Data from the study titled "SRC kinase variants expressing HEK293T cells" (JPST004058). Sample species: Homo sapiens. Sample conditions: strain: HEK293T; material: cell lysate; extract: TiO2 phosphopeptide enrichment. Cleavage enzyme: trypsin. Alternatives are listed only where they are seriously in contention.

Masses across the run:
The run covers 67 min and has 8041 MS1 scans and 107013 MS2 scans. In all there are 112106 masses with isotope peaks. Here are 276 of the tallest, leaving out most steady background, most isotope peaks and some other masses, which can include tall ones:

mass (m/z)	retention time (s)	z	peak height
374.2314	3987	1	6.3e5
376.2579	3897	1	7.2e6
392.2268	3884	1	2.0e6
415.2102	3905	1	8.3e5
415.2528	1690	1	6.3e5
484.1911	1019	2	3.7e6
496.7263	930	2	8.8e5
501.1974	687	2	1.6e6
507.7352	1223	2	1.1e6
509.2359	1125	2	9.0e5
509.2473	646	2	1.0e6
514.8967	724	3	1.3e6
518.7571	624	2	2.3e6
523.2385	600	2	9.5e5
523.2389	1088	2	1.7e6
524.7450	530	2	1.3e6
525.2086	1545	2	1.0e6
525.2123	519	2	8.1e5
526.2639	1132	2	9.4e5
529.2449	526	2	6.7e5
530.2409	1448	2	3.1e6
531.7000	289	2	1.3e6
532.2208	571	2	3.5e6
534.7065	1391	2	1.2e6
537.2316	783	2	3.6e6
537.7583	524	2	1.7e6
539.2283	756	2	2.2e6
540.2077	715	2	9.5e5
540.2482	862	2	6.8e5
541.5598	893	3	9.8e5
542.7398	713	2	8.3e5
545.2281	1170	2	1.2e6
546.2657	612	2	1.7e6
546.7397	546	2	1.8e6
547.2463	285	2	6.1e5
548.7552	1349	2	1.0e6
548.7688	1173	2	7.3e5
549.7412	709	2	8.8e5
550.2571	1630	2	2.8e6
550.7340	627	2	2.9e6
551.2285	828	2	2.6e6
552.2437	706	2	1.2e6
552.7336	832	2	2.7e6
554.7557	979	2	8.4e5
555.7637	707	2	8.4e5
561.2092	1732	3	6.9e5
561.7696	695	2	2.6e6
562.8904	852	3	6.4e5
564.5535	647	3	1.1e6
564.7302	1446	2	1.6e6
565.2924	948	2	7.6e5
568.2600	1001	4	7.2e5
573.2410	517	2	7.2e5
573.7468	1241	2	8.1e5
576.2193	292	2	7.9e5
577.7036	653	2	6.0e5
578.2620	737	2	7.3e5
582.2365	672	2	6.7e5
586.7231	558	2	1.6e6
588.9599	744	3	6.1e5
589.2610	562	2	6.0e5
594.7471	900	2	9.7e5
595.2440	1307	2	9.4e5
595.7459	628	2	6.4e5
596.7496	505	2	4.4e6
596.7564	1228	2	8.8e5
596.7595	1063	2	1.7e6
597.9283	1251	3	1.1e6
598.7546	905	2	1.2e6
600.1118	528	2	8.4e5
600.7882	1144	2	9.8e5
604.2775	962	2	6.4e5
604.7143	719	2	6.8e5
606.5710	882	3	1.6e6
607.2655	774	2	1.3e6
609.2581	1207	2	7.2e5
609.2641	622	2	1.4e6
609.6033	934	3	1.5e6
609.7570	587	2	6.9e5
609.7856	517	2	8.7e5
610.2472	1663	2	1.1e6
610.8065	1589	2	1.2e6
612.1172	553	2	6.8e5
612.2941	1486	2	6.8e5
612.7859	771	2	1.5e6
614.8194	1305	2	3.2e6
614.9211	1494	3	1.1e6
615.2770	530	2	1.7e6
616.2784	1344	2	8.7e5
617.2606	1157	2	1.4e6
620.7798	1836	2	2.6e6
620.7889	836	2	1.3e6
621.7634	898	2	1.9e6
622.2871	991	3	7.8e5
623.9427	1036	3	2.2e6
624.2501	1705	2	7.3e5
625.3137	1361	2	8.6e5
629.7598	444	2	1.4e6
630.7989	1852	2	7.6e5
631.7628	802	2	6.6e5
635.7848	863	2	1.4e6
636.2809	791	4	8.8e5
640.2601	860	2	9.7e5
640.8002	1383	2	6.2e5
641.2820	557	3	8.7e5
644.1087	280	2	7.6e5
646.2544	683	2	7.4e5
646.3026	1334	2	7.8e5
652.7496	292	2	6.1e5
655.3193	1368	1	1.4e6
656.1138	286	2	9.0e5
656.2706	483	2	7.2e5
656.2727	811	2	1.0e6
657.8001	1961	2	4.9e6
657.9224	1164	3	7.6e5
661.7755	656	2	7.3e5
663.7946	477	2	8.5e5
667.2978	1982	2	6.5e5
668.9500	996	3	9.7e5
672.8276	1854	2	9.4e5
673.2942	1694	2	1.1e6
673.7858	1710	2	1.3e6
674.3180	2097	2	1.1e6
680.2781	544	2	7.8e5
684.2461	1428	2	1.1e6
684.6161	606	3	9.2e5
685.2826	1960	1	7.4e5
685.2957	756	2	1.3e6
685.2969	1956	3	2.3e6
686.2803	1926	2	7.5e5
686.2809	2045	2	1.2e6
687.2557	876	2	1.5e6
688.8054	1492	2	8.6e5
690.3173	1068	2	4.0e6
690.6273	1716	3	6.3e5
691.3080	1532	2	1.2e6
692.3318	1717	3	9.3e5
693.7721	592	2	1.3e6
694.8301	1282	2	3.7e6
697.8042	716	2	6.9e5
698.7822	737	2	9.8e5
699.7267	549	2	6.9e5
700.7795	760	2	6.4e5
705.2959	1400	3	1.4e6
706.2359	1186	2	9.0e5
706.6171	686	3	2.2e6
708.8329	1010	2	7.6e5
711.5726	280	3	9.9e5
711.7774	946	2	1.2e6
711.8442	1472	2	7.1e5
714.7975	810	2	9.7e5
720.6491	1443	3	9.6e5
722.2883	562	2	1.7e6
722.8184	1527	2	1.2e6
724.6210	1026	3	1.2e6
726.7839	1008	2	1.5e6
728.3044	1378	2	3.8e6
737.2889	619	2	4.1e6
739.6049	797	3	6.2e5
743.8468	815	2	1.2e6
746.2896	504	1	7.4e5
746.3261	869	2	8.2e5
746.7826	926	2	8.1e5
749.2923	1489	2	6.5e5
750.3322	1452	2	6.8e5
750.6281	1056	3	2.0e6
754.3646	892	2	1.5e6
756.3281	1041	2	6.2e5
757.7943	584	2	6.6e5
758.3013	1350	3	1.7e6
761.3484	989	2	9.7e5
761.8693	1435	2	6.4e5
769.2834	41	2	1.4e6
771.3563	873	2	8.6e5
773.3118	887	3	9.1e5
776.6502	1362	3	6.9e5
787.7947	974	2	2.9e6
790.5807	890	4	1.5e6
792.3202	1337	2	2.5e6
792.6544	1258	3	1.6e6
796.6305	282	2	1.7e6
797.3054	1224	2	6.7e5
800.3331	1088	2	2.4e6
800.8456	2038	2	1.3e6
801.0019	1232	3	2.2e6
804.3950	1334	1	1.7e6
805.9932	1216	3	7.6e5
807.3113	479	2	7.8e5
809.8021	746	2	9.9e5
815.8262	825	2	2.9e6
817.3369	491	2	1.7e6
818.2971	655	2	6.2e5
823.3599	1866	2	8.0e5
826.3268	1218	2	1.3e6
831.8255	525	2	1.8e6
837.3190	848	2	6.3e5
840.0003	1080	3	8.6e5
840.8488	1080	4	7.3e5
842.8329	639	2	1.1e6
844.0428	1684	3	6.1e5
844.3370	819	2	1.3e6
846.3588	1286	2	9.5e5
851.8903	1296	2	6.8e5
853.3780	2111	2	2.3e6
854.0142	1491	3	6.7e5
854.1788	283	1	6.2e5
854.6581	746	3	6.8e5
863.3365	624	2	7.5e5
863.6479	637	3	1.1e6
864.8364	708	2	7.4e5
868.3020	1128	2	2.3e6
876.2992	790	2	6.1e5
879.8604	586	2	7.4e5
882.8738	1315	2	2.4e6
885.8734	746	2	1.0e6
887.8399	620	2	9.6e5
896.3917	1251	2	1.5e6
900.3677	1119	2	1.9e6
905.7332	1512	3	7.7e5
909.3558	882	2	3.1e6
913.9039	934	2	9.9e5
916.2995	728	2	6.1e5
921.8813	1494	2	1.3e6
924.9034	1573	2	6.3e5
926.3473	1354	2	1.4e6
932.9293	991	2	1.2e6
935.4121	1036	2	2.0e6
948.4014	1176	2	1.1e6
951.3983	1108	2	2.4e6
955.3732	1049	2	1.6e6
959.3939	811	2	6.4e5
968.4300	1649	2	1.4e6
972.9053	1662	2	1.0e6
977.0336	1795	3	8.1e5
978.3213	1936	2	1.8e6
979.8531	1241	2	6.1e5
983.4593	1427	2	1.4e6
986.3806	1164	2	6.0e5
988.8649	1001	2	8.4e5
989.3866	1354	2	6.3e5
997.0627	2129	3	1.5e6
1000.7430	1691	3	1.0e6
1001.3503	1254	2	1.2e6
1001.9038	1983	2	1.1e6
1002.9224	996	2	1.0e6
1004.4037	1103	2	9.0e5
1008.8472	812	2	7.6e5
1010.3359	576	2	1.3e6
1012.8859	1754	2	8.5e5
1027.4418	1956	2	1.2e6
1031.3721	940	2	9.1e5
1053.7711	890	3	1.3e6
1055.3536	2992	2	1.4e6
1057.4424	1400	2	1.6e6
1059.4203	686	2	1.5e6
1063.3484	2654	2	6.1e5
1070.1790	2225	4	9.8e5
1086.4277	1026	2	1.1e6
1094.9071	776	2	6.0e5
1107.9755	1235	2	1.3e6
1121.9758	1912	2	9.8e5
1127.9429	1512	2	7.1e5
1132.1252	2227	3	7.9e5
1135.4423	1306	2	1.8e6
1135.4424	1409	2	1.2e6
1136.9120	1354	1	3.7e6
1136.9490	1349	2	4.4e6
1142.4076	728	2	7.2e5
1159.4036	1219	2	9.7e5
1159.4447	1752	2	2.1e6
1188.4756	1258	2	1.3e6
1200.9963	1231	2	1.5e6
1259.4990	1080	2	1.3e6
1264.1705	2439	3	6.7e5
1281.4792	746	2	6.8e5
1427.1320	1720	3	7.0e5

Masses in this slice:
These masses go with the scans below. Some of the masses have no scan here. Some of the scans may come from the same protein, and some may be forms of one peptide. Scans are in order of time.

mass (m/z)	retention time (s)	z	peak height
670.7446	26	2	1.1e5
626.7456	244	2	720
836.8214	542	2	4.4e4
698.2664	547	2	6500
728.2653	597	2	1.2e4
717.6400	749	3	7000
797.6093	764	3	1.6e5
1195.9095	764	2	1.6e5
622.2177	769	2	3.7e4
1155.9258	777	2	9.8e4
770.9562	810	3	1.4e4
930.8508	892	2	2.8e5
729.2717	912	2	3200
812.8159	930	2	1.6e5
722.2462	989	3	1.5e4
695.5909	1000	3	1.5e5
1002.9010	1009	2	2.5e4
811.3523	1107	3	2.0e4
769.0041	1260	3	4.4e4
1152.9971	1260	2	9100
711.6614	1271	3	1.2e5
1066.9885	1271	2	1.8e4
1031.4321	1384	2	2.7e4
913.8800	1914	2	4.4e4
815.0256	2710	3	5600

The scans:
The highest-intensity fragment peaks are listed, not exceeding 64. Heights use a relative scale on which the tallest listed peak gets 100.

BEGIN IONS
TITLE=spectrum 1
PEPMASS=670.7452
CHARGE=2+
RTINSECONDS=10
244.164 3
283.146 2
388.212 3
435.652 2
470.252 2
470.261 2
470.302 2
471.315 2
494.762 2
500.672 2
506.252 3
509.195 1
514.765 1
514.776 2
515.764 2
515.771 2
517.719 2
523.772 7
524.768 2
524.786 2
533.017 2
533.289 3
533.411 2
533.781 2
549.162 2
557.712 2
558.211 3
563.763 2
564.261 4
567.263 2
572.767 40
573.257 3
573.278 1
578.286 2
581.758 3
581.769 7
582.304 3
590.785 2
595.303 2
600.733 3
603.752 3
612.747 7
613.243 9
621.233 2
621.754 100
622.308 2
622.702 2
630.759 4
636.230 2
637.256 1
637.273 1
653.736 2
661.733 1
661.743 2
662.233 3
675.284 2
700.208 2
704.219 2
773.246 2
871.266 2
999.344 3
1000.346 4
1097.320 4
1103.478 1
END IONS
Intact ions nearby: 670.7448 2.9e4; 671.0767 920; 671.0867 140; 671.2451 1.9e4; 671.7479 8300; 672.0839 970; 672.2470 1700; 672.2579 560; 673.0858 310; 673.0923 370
Marked peaks:
244.164 → y2 +PK
470.261 → y4 +PE
637.256 → y5 +S[Phospho]
704.219 → b5
1097.320 → b8 +S[Phospho]PE
549.162 → b8 2+
773.246 → b6-H3PO4
435.652 → b7-H3PO4 2+
999.344 → b8-H3PO4
621.754 → precursor-H3PO4 2+
661.743 → precursor-H2O 2+
662.233 → precursor-NH3 2+
Leading candidate: RGS[Phospho]RS[Phospho]S[Phospho]PEPK, probability 0.30
Protein: Serine/arginine repetitive matrix protein 2 (SRRM2, Q9UQ35), if the peptide is right

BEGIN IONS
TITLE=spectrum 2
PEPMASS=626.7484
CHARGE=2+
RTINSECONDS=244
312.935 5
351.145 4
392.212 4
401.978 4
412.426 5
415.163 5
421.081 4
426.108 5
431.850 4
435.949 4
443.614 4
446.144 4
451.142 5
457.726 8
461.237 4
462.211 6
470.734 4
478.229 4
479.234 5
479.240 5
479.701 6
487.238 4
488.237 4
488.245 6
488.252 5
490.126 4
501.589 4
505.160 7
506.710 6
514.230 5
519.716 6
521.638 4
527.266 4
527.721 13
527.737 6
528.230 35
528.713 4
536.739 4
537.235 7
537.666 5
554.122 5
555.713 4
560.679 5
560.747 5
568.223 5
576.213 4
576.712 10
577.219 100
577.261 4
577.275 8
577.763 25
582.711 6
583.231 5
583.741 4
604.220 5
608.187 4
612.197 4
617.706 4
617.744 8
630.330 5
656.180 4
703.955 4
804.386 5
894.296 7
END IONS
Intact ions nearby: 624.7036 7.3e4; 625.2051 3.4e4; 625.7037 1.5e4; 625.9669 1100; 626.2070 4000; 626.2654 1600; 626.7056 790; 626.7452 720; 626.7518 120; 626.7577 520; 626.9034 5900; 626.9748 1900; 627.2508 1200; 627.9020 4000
Marked peaks:
630.330 → y6
804.386 → y8 +SS
894.296 → b9
351.145 → b4-H3PO4
577.763 → precursor-H3PO4 2+
617.744 → precursor-H2O 2+
Leading candidate: S[Phospho]HSGSSSPSPSR, probability 0.60 or SHS[Phospho]GSSSPSPSR, probability 0.30
Localization is not certain.
Protein: Serine/arginine repetitive matrix protein 2 (SRRM2, Q9UQ35)

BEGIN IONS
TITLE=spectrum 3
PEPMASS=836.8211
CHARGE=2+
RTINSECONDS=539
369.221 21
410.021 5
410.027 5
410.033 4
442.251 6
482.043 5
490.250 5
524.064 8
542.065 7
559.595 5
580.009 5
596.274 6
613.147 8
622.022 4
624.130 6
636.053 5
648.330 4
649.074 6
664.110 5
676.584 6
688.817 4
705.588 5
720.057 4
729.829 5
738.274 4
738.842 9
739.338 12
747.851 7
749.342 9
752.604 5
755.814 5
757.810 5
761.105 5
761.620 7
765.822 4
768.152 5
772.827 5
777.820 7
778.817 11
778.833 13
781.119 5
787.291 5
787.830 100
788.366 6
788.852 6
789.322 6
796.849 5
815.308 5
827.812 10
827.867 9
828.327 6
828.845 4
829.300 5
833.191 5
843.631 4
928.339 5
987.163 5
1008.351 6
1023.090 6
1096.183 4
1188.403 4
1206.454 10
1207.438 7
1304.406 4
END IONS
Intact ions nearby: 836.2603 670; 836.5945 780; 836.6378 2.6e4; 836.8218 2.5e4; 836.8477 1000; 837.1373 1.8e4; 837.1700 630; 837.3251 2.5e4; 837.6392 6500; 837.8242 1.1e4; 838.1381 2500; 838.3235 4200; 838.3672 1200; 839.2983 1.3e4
Marked peaks:
369.221 → y3 +PPR
1304.406 → b11
648.330 → b6-H3PO4
1206.454 → b11-H3PO4
787.830 → precursor-H3PO4 2+
827.812 → precursor-H2O 2+
Leading candidate: TPSRHS[Phospho]C[Carbamidomethyl]SGSS[Phospho]PPR, probability 0.15 or TPS[Phospho]RHSC[Carbamidomethyl]SGSS[Phospho]PPR, probability 0.10 or T[Phospho]PSRHSC[Carbamidomethyl]SGSS[Phospho]PPR, probability 0.10 or TPSRHSC[Carbamidomethyl]S[Phospho]GSS[Phospho]PPR, probability 0.05
Localization is not certain.
Protein: Serine/arginine repetitive matrix protein 2 (SRRM2, Q9UQ35), if the peptide is right

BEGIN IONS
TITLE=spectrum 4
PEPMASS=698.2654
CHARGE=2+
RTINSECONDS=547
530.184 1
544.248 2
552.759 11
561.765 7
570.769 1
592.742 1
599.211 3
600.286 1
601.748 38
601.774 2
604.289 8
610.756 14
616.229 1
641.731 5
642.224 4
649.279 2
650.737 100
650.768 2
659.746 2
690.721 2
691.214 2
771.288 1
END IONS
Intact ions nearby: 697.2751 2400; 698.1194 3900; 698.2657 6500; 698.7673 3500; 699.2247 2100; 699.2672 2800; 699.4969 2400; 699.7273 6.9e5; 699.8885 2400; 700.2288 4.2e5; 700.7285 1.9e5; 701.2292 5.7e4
Marked peaks:
642.224 → b6
544.248 → b6-H3PO4
649.279 → precursor-H3PO4 2+
Leading candidate: SRSGSS[Phospho]PEVDS[Phospho]K, probability 0.25 or S[Phospho]RSGSSPEVDS[Phospho]K, probability 0.15 or SRS[Phospho]GSSPEVDS[Phospho]K, probability 0.10 or SRSGS[Phospho]SPEVDS[Phospho]K, probability 0.05
Localization is not certain.
Protein: Serine/arginine repetitive matrix protein 2 (SRRM2, Q9UQ35), if the peptide is right

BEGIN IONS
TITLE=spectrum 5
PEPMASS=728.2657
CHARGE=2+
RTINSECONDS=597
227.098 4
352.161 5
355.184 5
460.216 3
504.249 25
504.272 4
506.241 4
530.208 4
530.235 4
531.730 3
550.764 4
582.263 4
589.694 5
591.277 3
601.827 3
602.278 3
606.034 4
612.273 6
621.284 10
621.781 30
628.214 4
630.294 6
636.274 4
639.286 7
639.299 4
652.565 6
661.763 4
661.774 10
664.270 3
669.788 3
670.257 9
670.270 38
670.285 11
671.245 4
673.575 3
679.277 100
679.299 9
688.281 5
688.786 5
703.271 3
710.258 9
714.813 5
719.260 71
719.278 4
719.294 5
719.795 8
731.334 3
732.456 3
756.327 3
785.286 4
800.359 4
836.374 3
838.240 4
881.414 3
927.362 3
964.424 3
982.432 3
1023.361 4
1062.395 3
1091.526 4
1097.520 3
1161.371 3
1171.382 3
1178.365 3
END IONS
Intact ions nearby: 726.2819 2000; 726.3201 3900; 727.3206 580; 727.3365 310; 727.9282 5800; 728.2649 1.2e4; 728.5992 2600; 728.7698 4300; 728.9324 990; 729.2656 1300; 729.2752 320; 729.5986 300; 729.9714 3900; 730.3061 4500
Marked peaks:
504.249 → y4
671.245 → y5 +S[Phospho]
460.216 → b4
785.286 → b7 +S[Phospho]AS
1178.365 → b10 +S[Phospho]PE
589.694 → b10 2+
731.334 → y7-H3PO4
679.277 → precursor-H3PO4 2+
719.260 → precursor-H2O 2+
Leading candidate: ERSSS[Phospho]ASS[Phospho]PEMK, probability 0.60 or ERSSSAS[Phospho]S[Phospho]PEMK, probability 0.20
Localization is not certain.
Protein: Serine/arginine repetitive matrix protein 2 (SRRM2, Q9UQ35), if the peptide is right

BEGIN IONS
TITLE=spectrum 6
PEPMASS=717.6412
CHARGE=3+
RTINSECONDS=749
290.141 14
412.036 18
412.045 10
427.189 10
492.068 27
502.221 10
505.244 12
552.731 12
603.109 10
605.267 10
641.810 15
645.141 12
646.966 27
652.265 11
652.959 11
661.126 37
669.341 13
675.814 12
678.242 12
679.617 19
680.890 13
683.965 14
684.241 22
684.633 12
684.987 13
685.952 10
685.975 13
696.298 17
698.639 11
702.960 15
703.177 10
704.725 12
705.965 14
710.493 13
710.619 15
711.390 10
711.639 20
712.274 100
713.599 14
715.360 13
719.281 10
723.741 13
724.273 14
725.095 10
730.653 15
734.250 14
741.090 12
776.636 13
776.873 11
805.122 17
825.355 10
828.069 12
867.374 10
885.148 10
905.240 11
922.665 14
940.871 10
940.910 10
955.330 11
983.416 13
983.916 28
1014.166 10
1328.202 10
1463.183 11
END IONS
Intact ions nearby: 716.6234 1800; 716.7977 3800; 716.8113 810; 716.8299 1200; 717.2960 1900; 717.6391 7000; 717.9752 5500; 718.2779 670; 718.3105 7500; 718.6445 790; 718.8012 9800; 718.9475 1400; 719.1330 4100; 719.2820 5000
Marked peaks:
825.355 → y14 2+
983.416 → y17 2+ +SQT
698.639 → y18 3+ +Q
502.221 → b5
867.374 → y15-NH3 2+
684.987 → precursor-H3PO4 3+
711.639 → precursor-H2O 3+
983.916 → y17 2+ isotope
Leading candidate: GQSQTS[Phospho]PDHRSDTSSPEVR, probability 0.25 or GQSQTSPDHRSDTSS[Phospho]PEVR, probability 0.20 or GQSQTSPDHRSDTS[Phospho]SPEVR, probability 0.05
Localization is not certain.
Protein: Serine/arginine repetitive matrix protein 2 (SRRM2, Q9UQ35), if the peptide is right

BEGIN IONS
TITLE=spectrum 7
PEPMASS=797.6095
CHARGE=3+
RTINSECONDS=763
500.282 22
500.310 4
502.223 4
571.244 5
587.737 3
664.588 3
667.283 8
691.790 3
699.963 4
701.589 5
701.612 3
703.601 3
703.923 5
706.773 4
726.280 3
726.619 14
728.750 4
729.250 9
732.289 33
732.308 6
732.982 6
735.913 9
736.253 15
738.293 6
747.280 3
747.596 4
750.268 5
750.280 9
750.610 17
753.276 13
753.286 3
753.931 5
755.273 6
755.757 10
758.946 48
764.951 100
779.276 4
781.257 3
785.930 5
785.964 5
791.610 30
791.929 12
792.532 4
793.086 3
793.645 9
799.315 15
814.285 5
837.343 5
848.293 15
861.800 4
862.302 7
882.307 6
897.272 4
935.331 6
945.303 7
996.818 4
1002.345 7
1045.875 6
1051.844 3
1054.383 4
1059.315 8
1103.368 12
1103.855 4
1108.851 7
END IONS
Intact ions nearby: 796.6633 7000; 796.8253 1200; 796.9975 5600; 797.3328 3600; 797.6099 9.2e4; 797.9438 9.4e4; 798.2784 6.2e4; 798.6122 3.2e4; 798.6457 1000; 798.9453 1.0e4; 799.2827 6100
Marked peaks:
500.282 → y4
667.283 → y5 +S[Phospho]
935.331 → y7 +TS[Phospho]
755.757 → y11 2+
861.800 → y13 2+ +PD
945.303 → y14 2+ +S[Phospho]
1103.368 → y17 2+ +SQT
735.913 → y17 3+
502.223 → b5
587.737 → b10 2+
728.750 → b12 2+ +S[Phospho]D
779.276 → b13 2+ +T
1059.315 → b17 2+
1108.851 → b18 2+ +V
837.343 → y7-H3PO4
706.773 → y11-H3PO4 2+
1054.383 → y17-H3PO4 2+
571.244 → b6-H3PO4
897.272 → b15-H3PO4 2+
764.951 → precursor-H3PO4 3+
791.610 → precursor-H2O 3+
791.929 → precursor-NH3 3+
736.253 → y17 3+ isotope
862.302 → y13 2+ isotope
Leading candidate: GQSQTS[Phospho]PDHRS[Phospho]DTS[Phospho]S[Phospho]PEVR, probability 0.85 or GQSQTS[Phospho]PDHRS[Phospho]DT[Phospho]SS[Phospho]PEVR, probability 0.10
Localization is not certain.
Protein: Serine/arginine repetitive matrix protein 2 (SRRM2, Q9UQ35)

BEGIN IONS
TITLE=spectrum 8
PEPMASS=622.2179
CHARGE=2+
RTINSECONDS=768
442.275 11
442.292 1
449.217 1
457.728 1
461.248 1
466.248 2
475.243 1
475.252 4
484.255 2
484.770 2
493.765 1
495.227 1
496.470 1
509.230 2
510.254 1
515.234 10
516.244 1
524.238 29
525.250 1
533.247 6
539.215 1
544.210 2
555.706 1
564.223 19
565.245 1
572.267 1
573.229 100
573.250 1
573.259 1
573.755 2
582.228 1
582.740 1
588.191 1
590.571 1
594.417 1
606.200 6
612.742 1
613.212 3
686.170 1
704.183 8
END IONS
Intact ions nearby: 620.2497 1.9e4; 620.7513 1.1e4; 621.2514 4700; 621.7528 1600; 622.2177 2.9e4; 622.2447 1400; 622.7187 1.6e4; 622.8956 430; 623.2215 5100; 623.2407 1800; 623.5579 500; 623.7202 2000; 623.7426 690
Marked peaks:
442.275 → y4
704.183 → b6-H3PO4
573.229 → precursor-H3PO4 2+
613.212 → precursor-H2O 2+
Leading candidate: S[Phospho]RS[Phospho]GSS[Phospho]PGLR, probability 0.15 or S[Phospho]RSGS[Phospho]S[Phospho]PGLR, probability 0.15
Localization is not certain.
Protein: Serine/arginine repetitive matrix protein 2 (SRRM2, Q9UQ35), if the peptide is right

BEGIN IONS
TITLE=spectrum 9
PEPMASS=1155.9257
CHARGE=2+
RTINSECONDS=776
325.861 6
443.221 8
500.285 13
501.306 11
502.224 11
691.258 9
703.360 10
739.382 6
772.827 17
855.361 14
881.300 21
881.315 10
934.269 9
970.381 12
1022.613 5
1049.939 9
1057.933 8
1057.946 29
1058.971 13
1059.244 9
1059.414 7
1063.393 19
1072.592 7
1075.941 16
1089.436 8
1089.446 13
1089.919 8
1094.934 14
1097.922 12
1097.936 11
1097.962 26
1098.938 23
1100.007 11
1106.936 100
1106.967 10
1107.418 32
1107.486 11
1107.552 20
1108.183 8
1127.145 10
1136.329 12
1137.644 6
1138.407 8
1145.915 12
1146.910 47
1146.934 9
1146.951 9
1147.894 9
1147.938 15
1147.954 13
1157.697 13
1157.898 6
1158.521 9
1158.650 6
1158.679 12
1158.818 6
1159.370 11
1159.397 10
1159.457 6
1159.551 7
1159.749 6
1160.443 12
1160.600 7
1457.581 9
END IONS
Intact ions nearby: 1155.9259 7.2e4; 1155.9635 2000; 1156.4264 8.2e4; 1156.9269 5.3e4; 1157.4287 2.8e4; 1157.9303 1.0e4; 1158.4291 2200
Compared with scan 7, this peptide measures about 79.97 Da lighter. The peaks in common include scan 7's b5 and y4. Shifted by that mass, divided by the ion's charge: that scan's y7 to 855.361, y17 2+ to 1063.393.
Marked peaks:
500.285 → y4
855.361 → y7 +TSS[Phospho]
970.381 → y8 +D
1063.393 → y17 2+
502.224 → b5
881.300 → b8 +S[Phospho]PD
772.827 → y13-H3PO4 2+
1106.936 → precursor-H3PO4 2+
1146.910 → precursor-H2O 2+
Leading candidate: GQSQTS[Phospho]PDHRS[Phospho]DTSS[Phospho]PEVR, probability 0.75 or GQSQTS[Phospho]PDHRS[Phospho]DTS[Phospho]SPEVR, probability 0.05
Localization is not certain.
Protein: Serine/arginine repetitive matrix protein 2 (SRRM2, Q9UQ35), if the peptide is right

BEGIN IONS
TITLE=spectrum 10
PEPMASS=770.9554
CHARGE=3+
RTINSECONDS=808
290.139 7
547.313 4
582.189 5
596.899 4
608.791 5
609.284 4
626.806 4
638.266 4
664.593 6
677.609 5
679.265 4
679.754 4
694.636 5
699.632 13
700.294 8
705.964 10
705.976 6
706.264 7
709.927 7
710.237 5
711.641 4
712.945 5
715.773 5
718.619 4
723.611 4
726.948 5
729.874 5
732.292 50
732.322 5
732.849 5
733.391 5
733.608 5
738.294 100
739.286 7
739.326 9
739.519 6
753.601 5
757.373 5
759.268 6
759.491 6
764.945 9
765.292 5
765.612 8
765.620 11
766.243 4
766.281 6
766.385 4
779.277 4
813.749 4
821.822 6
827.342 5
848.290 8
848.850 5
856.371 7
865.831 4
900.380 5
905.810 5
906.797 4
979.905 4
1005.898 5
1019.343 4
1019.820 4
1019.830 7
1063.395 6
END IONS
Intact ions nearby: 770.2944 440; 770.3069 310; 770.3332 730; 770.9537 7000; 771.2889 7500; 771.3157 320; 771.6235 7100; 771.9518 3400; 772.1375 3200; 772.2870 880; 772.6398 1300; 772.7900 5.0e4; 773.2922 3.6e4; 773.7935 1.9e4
Marked peaks:
1063.395 → y17 2+
779.277 → b13 2+
1019.343 → b17 2+
626.806 → y11-H3PO4 2+
732.849 → y13-H3PO4 2+
738.294 → precursor-H3PO4 3+
Leading candidate: GQS[Phospho]QTS[Phospho]PDHRSDTSS[Phospho]PEVR, probability 0.15 or GQSQT[Phospho]S[Phospho]PDHRSDTSS[Phospho]PEVR, probability 0.05 or GQSQTS[Phospho]PDHRS[Phospho]DTSS[Phospho]PEVR, probability 0.05 or GQS[Phospho]QTS[Phospho]PDHRSDTS[Phospho]SPEVR, probability 0.05
Localization is not certain.
Protein: Serine/arginine repetitive matrix protein 2 (SRRM2, Q9UQ35), if the peptide is right

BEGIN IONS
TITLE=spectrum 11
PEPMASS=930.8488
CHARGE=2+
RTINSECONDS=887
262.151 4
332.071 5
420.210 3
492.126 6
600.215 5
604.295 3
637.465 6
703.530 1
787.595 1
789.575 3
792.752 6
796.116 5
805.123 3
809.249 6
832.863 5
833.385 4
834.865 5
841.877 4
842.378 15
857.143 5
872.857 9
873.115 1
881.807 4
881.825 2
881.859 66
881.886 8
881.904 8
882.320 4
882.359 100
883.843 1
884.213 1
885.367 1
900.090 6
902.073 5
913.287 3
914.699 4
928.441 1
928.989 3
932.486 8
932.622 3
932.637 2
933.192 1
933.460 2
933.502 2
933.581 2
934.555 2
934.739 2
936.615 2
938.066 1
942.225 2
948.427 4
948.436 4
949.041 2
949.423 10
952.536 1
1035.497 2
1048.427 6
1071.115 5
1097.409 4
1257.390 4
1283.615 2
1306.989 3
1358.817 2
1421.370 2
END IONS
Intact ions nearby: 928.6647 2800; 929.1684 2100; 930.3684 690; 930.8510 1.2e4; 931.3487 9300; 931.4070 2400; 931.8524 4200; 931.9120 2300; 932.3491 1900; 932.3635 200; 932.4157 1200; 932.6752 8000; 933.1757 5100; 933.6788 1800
Marked peaks: -
Leading candidate: no reliable match

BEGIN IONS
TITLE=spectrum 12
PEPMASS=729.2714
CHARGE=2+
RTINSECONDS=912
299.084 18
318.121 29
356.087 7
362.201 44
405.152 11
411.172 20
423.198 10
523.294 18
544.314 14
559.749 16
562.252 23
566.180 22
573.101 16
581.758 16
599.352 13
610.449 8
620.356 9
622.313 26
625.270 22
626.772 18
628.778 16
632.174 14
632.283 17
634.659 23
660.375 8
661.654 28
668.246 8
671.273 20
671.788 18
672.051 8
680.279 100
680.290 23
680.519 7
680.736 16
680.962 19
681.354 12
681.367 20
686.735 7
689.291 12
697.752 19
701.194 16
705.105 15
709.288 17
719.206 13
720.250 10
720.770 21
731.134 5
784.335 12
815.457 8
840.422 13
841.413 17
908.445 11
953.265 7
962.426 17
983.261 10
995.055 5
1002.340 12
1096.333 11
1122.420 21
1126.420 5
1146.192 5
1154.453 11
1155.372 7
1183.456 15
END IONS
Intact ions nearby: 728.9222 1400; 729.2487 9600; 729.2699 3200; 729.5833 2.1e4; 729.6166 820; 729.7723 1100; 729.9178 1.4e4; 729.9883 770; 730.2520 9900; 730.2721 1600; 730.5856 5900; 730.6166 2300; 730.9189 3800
Marked peaks:
362.201 → y3 +QSK
1122.420 → y9
632.174 → b5
719.206 → b6 +S
983.261 → b8 +PS[Phospho]
1096.333 → b9 +L
544.314 → y5-H3PO4
625.270 → y5-NH3
318.121 → b3-H2O
405.152 → b4-H3PO4
701.194 → b6-H2O
1126.420 → b10-H3PO4
680.279 → precursor-H3PO4 2+
720.770 → precursor-NH3 2+
Leading candidate: [Gln->pyro-Glu]-QSHS[Phospho]ESPS[Phospho]LQSK, probability 0.30 or [Gln->pyro-Glu]-QSHS[Phospho]ES[Phospho]PSLQSK, probability 0.20 or [Gln->pyro-Glu]-QS[Phospho]HSESPS[Phospho]LQSK, probability 0.20 or [Gln->pyro-Glu]-QS[Phospho]HSES[Phospho]PSLQSK, probability 0.15
Localization is not certain.
Protein: Serine/arginine repetitive matrix protein 2 (SRRM2, Q9UQ35)

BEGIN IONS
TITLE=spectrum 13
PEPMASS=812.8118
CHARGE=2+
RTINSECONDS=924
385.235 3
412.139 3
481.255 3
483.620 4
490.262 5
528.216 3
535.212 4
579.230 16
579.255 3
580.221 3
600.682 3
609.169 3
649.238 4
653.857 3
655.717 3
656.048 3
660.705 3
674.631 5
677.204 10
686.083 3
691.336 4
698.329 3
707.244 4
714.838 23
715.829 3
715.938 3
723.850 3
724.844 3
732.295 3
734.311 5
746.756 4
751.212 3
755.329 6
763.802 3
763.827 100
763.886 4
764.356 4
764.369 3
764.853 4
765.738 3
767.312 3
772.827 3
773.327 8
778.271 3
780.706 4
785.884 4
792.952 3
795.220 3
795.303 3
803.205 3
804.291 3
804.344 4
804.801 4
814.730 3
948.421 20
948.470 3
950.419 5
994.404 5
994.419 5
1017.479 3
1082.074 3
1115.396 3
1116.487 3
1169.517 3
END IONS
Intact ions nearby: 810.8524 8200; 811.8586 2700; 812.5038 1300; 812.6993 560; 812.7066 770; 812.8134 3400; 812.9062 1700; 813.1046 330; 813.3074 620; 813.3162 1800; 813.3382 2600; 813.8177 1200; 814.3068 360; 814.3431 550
Marked peaks:
490.262 → y4
691.336 → y6 +SN
948.421 → y8 +PC[Carbamidomethyl]
677.204 → b5
579.230 → b5-H3PO4
763.827 → precursor-H3PO4 2+
804.291 → precursor-NH3 2+
Leading candidate: S[Phospho]RSVS[Phospho]PC[Carbamidomethyl]SNVESR, probability 0.45 or SRS[Phospho]VS[Phospho]PC[Carbamidomethyl]SNVESR, probability 0.40
Localization is not certain.
Protein: Serine/arginine repetitive matrix protein 2 (SRRM2, Q9UQ35)

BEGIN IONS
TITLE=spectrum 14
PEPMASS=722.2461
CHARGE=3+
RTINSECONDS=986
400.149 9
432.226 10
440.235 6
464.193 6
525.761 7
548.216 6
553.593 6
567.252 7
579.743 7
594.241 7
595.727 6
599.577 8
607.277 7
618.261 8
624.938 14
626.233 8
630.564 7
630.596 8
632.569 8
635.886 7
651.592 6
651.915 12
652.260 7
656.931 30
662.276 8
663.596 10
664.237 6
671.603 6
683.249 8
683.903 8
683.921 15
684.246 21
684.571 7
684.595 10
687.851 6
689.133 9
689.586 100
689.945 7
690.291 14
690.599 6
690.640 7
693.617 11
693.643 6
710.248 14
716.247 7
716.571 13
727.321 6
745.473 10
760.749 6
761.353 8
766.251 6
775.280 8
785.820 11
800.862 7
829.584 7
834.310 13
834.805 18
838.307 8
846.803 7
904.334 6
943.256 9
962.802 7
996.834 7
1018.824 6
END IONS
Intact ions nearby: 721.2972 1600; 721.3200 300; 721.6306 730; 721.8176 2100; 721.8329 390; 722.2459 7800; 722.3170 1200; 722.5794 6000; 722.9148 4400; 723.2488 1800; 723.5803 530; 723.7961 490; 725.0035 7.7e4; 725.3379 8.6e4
Marked peaks:
432.226 → y4
834.310 → y14 2+
635.886 → y16 3+ +GT[Phospho]
996.834 → y17 2+ +S
683.903 → y18 3+ +G
838.307 → b8
904.334 → y16-H3PO4 2+
400.149 → b5-H3PO4
689.586 → precursor-H3PO4 3+
716.247 → precursor-H2O 3+
716.571 → precursor-NH3 3+
834.805 → y14 2+ isotope
Leading candidate: DGSGT[Phospho]PSRHS[Phospho]LS[Phospho]GSS[Phospho]PGMK, probability 0.10 or DGSGT[Phospho]PSRHSLS[Phospho]GS[Phospho]S[Phospho]PGMK, probability 0.10 or DGSGT[Phospho]PSRHS[Phospho]LSGS[Phospho]S[Phospho]PGMK, probability 0.05
Localization is not certain.
Protein: Serine/arginine repetitive matrix protein 2 (SRRM2, Q9UQ35), if the peptide is right

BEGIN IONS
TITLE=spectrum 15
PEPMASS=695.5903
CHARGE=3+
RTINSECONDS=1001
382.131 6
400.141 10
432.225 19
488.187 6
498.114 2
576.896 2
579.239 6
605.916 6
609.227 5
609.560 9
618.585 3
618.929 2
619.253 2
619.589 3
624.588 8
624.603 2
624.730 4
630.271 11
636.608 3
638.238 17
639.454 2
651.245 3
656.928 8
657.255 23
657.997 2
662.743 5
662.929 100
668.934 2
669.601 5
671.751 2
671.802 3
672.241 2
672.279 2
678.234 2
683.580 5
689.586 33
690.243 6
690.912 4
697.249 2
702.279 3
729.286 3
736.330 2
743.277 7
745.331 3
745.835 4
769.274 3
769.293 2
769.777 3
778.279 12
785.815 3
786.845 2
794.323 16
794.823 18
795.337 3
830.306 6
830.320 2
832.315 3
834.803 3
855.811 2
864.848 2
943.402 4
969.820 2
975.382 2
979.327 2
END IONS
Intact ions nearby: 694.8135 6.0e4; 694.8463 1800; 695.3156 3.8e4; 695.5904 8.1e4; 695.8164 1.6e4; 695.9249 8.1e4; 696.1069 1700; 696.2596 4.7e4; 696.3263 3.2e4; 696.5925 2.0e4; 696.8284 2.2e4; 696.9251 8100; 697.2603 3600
Marked peaks:
432.225 → y4
743.277 → y7 +GSS[Phospho]
830.306 → y8 +S
943.402 → y9 +L
702.279 → y12 2+ +RHS[Phospho]
794.323 → y14 2+ +PS
609.227 → y16 3+ +GT[Phospho]
638.238 → y17 3+ +S
498.114 → b5
975.382 → b9
488.187 → b9 2+
671.751 → b12 2+ +S[Phospho]LS
969.820 → b18 2+
745.331 → y14-H3PO4 2+
785.815 → y14-NH3 2+
400.141 → b5-H3PO4
579.239 → b11-H3PO4 2+
662.743 → b12-H2O 2+
778.279 → b15-H3PO4 2+
662.929 → precursor-H3PO4 3+
689.586 → precursor-H2O 3+
609.560 → y16 3+ isotope
745.835 → y14-H3PO4 2+ isotope
794.823 → y14 2+ isotope
Leading candidate: DGSGT[Phospho]PSRHS[Phospho]LSGSS[Phospho]PGMK, probability 0.40 or DGS[Phospho]GTPSRHS[Phospho]LSGSS[Phospho]PGMK, probability 0.30
Localization is not certain.
Protein: Serine/arginine repetitive matrix protein 2 (SRRM2, Q9UQ35), if the peptide is right

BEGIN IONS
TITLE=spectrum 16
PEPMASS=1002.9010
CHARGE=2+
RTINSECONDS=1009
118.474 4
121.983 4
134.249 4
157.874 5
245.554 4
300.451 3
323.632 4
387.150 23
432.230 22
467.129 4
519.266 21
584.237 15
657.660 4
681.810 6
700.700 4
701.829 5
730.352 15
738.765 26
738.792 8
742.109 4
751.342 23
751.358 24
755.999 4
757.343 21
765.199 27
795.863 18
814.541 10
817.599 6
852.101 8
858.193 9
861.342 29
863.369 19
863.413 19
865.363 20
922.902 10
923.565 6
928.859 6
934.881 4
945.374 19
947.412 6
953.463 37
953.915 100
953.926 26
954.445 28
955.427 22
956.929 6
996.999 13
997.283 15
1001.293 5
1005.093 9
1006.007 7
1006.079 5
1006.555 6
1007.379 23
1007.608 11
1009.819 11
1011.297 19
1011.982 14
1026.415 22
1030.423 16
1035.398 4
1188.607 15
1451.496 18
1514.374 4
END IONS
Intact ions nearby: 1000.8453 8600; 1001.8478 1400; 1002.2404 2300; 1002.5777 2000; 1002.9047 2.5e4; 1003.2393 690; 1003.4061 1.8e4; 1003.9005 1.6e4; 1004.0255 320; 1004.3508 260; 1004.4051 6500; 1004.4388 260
Marked peaks:
432.230 → y4
1030.423 → y10
584.237 → y11 2+ +H
945.374 → y18 2+
795.863 → y15-H3PO4 2+
953.915 → precursor-H3PO4 2+
Leading candidate: DGSGT[Phospho]PSRHSLSGSS[Phospho]PGMK, probability 0.15 or DGSGTPSRHS[Phospho]LSGSS[Phospho]PGMK, probability 0.15 or DGSGTPS[Phospho]RHSLSGSS[Phospho]PGMK, probability 0.10 or DGSGTPSRHSLS[Phospho]GSS[Phospho]PGMK, probability 0.05
Localization is not certain.
Protein: Serine/arginine repetitive matrix protein 2 (SRRM2, Q9UQ35), if the peptide is right

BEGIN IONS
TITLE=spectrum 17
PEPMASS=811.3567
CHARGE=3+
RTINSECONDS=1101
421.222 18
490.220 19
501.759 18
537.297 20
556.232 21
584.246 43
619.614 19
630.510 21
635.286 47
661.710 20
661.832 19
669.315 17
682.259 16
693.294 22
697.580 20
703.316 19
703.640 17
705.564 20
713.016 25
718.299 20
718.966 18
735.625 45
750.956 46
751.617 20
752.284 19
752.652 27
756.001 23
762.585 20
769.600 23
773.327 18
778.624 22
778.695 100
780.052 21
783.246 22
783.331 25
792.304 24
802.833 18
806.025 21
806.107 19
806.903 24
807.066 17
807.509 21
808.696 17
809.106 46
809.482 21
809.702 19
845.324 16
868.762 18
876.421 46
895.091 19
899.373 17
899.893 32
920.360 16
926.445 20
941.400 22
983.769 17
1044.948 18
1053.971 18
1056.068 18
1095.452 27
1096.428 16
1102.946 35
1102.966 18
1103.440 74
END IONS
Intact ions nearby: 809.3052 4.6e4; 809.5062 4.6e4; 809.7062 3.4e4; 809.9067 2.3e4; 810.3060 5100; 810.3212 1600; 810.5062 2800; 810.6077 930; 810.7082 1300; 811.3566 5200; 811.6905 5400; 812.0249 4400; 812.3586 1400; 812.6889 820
Marked peaks: -
Leading candidate: none found

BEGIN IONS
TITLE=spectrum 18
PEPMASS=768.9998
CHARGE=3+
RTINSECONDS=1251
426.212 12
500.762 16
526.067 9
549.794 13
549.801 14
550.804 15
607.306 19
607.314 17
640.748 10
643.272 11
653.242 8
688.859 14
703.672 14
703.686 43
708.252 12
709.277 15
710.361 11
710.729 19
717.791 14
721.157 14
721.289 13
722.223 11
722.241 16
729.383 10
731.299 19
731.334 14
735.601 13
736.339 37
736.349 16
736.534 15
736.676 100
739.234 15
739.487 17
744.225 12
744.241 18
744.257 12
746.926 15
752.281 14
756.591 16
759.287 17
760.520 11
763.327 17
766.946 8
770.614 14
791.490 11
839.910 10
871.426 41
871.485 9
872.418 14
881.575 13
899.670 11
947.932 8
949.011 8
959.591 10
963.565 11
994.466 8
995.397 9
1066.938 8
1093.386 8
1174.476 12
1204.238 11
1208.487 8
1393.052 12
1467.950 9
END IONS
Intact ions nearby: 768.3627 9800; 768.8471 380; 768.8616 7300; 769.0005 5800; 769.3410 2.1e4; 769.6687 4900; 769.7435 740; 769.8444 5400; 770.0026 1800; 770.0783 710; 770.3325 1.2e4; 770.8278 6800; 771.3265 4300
Marked peaks:
871.426 → y8
549.801 → y10 2+ +VK
607.314 → y11 2+ +D
947.932 → y17 2+
717.791 → b12 2+
752.281 → b7-H3PO4
1208.487 → b11-H3PO4
709.277 → b12-NH3 2+
736.339 → precursor-H3PO4 3+
763.327 → precursor-NH3 3+
Leading candidate: S[Phospho]RSGSS[Phospho]QELDVKPSASPQER, probability 0.20 or SRS[Phospho]GSS[Phospho]QELDVKPSASPQER, probability 0.20 or S[Phospho]RSGS[Phospho]SQELDVKPSASPQER, probability 0.15 or SRS[Phospho]GS[Phospho]SQELDVKPSASPQER, probability 0.15
Localization is not certain.
Protein: Serine/arginine repetitive matrix protein 2 (SRRM2, Q9UQ35), if the peptide is right

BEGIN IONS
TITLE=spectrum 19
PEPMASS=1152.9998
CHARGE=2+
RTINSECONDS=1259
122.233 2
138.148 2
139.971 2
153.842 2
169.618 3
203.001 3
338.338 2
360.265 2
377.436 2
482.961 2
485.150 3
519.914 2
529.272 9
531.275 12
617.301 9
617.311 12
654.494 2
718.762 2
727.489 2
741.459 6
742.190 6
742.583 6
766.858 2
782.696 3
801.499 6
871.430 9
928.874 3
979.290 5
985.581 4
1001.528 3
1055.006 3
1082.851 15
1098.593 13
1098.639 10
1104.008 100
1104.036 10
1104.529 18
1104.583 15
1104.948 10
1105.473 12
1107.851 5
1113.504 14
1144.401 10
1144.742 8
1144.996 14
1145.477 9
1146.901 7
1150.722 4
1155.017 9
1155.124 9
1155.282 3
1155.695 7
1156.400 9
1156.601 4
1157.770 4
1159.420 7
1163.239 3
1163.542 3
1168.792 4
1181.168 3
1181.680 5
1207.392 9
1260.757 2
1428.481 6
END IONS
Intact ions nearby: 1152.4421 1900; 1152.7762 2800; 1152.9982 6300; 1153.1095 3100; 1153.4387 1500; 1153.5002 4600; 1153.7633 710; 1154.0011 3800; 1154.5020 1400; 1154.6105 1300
Marked peaks:
529.272 → y4
871.430 → y8
1098.593 → y10 +VK
979.290 → b8
1207.392 → b10 +LD
928.874 → b17-NH3 2+
1104.008 → precursor-H3PO4 2+
Leading candidate: S[Phospho]RSGSS[Phospho]QELDVKPSASPQER, probability 0.20 or S[Phospho]RSGS[Phospho]SQELDVKPSASPQER, probability 0.20 or S[Phospho]RS[Phospho]GSSQELDVKPSASPQER, probability 0.15
Localization is not certain.
Protein: Serine/arginine repetitive matrix protein 2 (SRRM2, Q9UQ35), if the peptide is right

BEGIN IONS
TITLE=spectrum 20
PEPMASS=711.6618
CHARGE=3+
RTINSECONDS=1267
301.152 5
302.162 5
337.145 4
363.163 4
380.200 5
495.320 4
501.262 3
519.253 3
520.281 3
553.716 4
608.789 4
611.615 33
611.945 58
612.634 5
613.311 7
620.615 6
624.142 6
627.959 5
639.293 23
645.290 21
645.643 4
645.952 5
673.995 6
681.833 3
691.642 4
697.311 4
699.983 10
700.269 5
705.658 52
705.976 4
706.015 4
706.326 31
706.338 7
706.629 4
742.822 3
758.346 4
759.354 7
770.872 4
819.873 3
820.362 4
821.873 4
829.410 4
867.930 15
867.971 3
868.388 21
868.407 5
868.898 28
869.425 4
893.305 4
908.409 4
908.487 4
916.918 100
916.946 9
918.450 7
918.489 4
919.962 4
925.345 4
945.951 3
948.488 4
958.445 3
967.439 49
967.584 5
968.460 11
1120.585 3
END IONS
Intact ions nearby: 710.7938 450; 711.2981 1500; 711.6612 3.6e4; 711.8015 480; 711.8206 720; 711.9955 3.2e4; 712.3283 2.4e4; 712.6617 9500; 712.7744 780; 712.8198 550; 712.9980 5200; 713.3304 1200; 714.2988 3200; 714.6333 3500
Marked peaks:
501.262 → y4
758.346 → y6 +PC[Carbamidomethyl]
925.345 → y7 +S[Phospho]
742.822 → y13 2+
819.873 → y15 2+ +GP
868.388 → y16 2+ +P
916.918 → y17 2+ +P
611.615 → y17 3+
967.439 → y18 2+ +T
645.290 → y18 3+
301.152 → b3 +AQT
770.872 → y15-H3PO4 2+
867.930 → y17-H3PO4 2+
908.409 → y17-NH3 2+
958.445 → y18-H2O 2+
918.450 → b10-H2O
705.658 → precursor-H2O 3+
705.976 → precursor-NH3 3+
611.945 → y17 3+ isotope
Leading candidate: AQTPPGPSLSGSKS[Phospho]PC[Carbamidomethyl]PQEK, probability 0.90
Protein: Serine/arginine repetitive matrix protein 2 (SRRM2, Q9UQ35)

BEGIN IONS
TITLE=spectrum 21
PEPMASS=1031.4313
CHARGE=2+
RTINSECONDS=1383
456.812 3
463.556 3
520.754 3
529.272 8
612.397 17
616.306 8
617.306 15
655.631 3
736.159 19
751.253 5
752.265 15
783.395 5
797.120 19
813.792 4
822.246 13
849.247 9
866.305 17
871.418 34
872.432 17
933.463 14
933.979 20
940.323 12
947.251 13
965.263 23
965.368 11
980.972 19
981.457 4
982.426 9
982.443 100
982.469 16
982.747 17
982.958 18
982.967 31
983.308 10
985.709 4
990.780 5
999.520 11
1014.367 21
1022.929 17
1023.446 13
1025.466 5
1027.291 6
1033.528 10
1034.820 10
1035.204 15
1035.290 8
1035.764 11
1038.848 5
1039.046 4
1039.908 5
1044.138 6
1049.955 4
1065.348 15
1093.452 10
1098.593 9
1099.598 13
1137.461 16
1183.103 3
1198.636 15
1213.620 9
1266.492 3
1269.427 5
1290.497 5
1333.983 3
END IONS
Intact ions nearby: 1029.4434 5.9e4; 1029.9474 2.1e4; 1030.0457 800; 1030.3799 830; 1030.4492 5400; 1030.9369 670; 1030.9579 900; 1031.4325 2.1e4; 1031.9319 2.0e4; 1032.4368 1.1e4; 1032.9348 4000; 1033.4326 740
Marked peaks:
529.272 → y4
616.306 → y5 +S
871.418 → y8 +PSA
999.520 → y9 +K
1098.593 → y10 +V
1213.620 → y11 +D
736.159 → b6
849.247 → b7 +L
783.395 → y14-H2O 2+
866.305 → b8-H3PO4
947.251 → b8-NH3
965.368 → b9-H3PO4
1093.452 → b10-H3PO4
982.443 → precursor-H3PO4 2+
1022.929 → precursor-NH3 2+
Leading candidate: S[Phospho]GSS[Phospho]QELDVKPSASPQER, probability 0.45 or S[Phospho]GS[Phospho]SQELDVKPSASPQER, probability 0.30 or SGS[Phospho]S[Phospho]QELDVKPSASPQER, probability 0.10
Localization is not certain.
Protein: Serine/arginine repetitive matrix protein 2 (SRRM2, Q9UQ35)

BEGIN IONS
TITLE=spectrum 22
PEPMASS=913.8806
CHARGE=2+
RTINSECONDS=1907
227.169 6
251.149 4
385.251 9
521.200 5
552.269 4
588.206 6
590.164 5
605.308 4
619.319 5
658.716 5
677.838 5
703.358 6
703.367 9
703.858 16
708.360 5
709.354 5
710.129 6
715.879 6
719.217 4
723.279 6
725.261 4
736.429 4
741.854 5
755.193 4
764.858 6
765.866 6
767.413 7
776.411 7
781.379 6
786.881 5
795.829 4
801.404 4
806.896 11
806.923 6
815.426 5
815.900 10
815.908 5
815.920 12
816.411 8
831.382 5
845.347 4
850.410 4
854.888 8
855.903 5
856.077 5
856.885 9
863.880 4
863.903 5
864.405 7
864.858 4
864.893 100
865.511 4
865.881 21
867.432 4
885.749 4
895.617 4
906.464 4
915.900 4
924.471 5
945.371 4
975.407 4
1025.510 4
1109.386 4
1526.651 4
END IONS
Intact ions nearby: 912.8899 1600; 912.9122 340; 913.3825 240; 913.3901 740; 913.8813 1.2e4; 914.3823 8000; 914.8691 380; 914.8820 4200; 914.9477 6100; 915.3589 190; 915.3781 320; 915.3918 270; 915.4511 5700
Marked peaks:
708.360 → y5
605.308 → y10 2+
703.367 → y12 2+ +PV
719.217 → b6
864.893 → precursor-H3PO4 2+
Leading candidate: S[Phospho]SS[Phospho]PVTELASRS[Phospho]PIR, probability 0.35 or SS[Phospho]S[Phospho]PVTELASRS[Phospho]PIR, probability 0.20 or S[Phospho]S[Phospho]SPVTELASRS[Phospho]PIR, probability 0.05
Localization is not certain.
Protein: Serine/arginine repetitive matrix protein 2 (SRRM2, Q9UQ35), if the peptide is right

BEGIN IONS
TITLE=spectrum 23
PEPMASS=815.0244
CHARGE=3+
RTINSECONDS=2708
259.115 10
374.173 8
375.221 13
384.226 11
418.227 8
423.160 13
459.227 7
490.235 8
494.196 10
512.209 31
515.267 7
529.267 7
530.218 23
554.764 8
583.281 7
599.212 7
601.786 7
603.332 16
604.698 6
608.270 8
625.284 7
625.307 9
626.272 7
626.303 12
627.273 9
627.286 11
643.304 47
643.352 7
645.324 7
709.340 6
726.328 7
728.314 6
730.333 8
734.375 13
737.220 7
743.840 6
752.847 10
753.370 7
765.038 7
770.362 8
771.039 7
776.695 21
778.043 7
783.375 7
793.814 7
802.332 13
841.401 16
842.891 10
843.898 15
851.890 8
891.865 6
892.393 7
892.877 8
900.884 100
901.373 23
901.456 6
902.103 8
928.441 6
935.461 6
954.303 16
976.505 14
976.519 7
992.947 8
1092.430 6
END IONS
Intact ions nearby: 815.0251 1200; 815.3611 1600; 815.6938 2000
Marked peaks:
375.221 → y3 +VEK
603.332 → y5 +EV
734.375 → y6 +M
976.505 → y8 +EL
900.884 → y15 2+
992.947 → y17 2+ +AL
530.218 → b5
643.304 → b6 +L
841.401 → b8 +PT
928.441 → b9 +S
601.786 → y10-H2O 2+
709.340 → y12-H3PO4 2+
752.847 → y13-H3PO4 2+
851.890 → y15-H3PO4 2+
891.865 → y15-H2O 2+
512.209 → b5-H2O
625.284 → b6-H2O
626.272 → b6-NH3
374.173 → ELM internal
459.227 → MEVV internal
Leading candidate: EQNSALPTSS[Phospho]QDEELMEVVEK, probability 0.80 or EQNSALPTS[Phospho]SQDEELMEVVEK, probability 0.10
Localization is not certain.
Protein: Serine/arginine repetitive matrix protein 2 (SRRM2, Q9UQ35)

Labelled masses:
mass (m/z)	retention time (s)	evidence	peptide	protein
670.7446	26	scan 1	RGS[Phospho]RS[Phospho]S[Phospho]PEPK (only a guess)	SRRM2, if the peptide is right
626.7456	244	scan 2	S[Phospho]HSGSSSPSPSR (site uncertain)	SRRM2
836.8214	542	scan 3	TPSRHS[Phospho]C[Carbamidomethyl]SGSS[Phospho]PPR (only a guess)	SRRM2, if the peptide is right
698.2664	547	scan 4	SRSGSS[Phospho]PEVDS[Phospho]K (only a guess)	SRRM2, if the peptide is right
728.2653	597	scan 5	ERSSS[Phospho]ASS[Phospho]PEMK (uncertain)	SRRM2, if the peptide is right
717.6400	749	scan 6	GQSQTS[Phospho]PDHRSDTSSPEVR (only a guess)	SRRM2, if the peptide is right
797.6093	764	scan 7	GQSQTS[Phospho]PDHRS[Phospho]DTS[Phospho]S[Phospho]PEVR (site uncertain)	SRRM2
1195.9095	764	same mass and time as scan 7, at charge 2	GQSQTS[Phospho]PDHRS[Phospho]DTS[Phospho]S[Phospho]PEVR (site uncertain)	SRRM2
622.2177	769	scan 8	S[Phospho]RS[Phospho]GSS[Phospho]PGLR (only a guess)	SRRM2, if the peptide is right
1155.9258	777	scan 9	GQSQTS[Phospho]PDHRS[Phospho]DTSS[Phospho]PEVR (uncertain)	SRRM2, if the peptide is right
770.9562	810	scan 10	GQS[Phospho]QTS[Phospho]PDHRSDTSS[Phospho]PEVR (only a guess)	SRRM2, if the peptide is right
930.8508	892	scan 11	unlabelled	-
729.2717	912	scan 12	[Gln->pyro-Glu]-QSHS[Phospho]ESPS[Phospho]LQSK (site uncertain)	SRRM2
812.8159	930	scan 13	S[Phospho]RSVS[Phospho]PC[Carbamidomethyl]SNVESR (site uncertain)	SRRM2
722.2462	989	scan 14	DGSGT[Phospho]PSRHS[Phospho]LS[Phospho]GSS[Phospho]PGMK (only a guess)	SRRM2, if the peptide is right
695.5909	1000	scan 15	DGSGT[Phospho]PSRHS[Phospho]LSGSS[Phospho]PGMK (only a guess)	SRRM2, if the peptide is right
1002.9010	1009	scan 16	DGSGT[Phospho]PSRHSLSGSS[Phospho]PGMK (only a guess)	SRRM2, if the peptide is right
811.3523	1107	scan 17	unlabelled	-
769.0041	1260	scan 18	S[Phospho]RSGSS[Phospho]QELDVKPSASPQER (only a guess)	SRRM2, if the peptide is right
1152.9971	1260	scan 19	S[Phospho]RSGSS[Phospho]QELDVKPSASPQER (only a guess)	SRRM2, if the peptide is right
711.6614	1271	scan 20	AQTPPGPSLSGSKS[Phospho]PC[Carbamidomethyl]PQEK	SRRM2
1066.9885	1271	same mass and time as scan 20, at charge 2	AQTPPGPSLSGSKS[Phospho]PC[Carbamidomethyl]PQEK	SRRM2
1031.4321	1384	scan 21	S[Phospho]GSS[Phospho]QELDVKPSASPQER (site uncertain)	SRRM2
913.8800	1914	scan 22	S[Phospho]SS[Phospho]PVTELASRS[Phospho]PIR (only a guess)	SRRM2, if the peptide is right
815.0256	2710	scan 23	EQNSALPTSS[Phospho]QDEELMEVVEK (site uncertain)	SRRM2

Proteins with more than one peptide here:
- Scans 2, 7, 12, 13, 20, 21 and 23: 7 peptides of Serine/arginine repetitive matrix protein 2 (SRRM2, Q9UQ35). These scans cover residues 929-940, 950-962, 1001-1020, 1059-1089, 1224-1244 and 1539-1556 of its 2752 residues. Scans 1, 3, 4, 5, 6, 8, 9, 10, 14, 15, 16, 18, 19 and 22 may belong here too.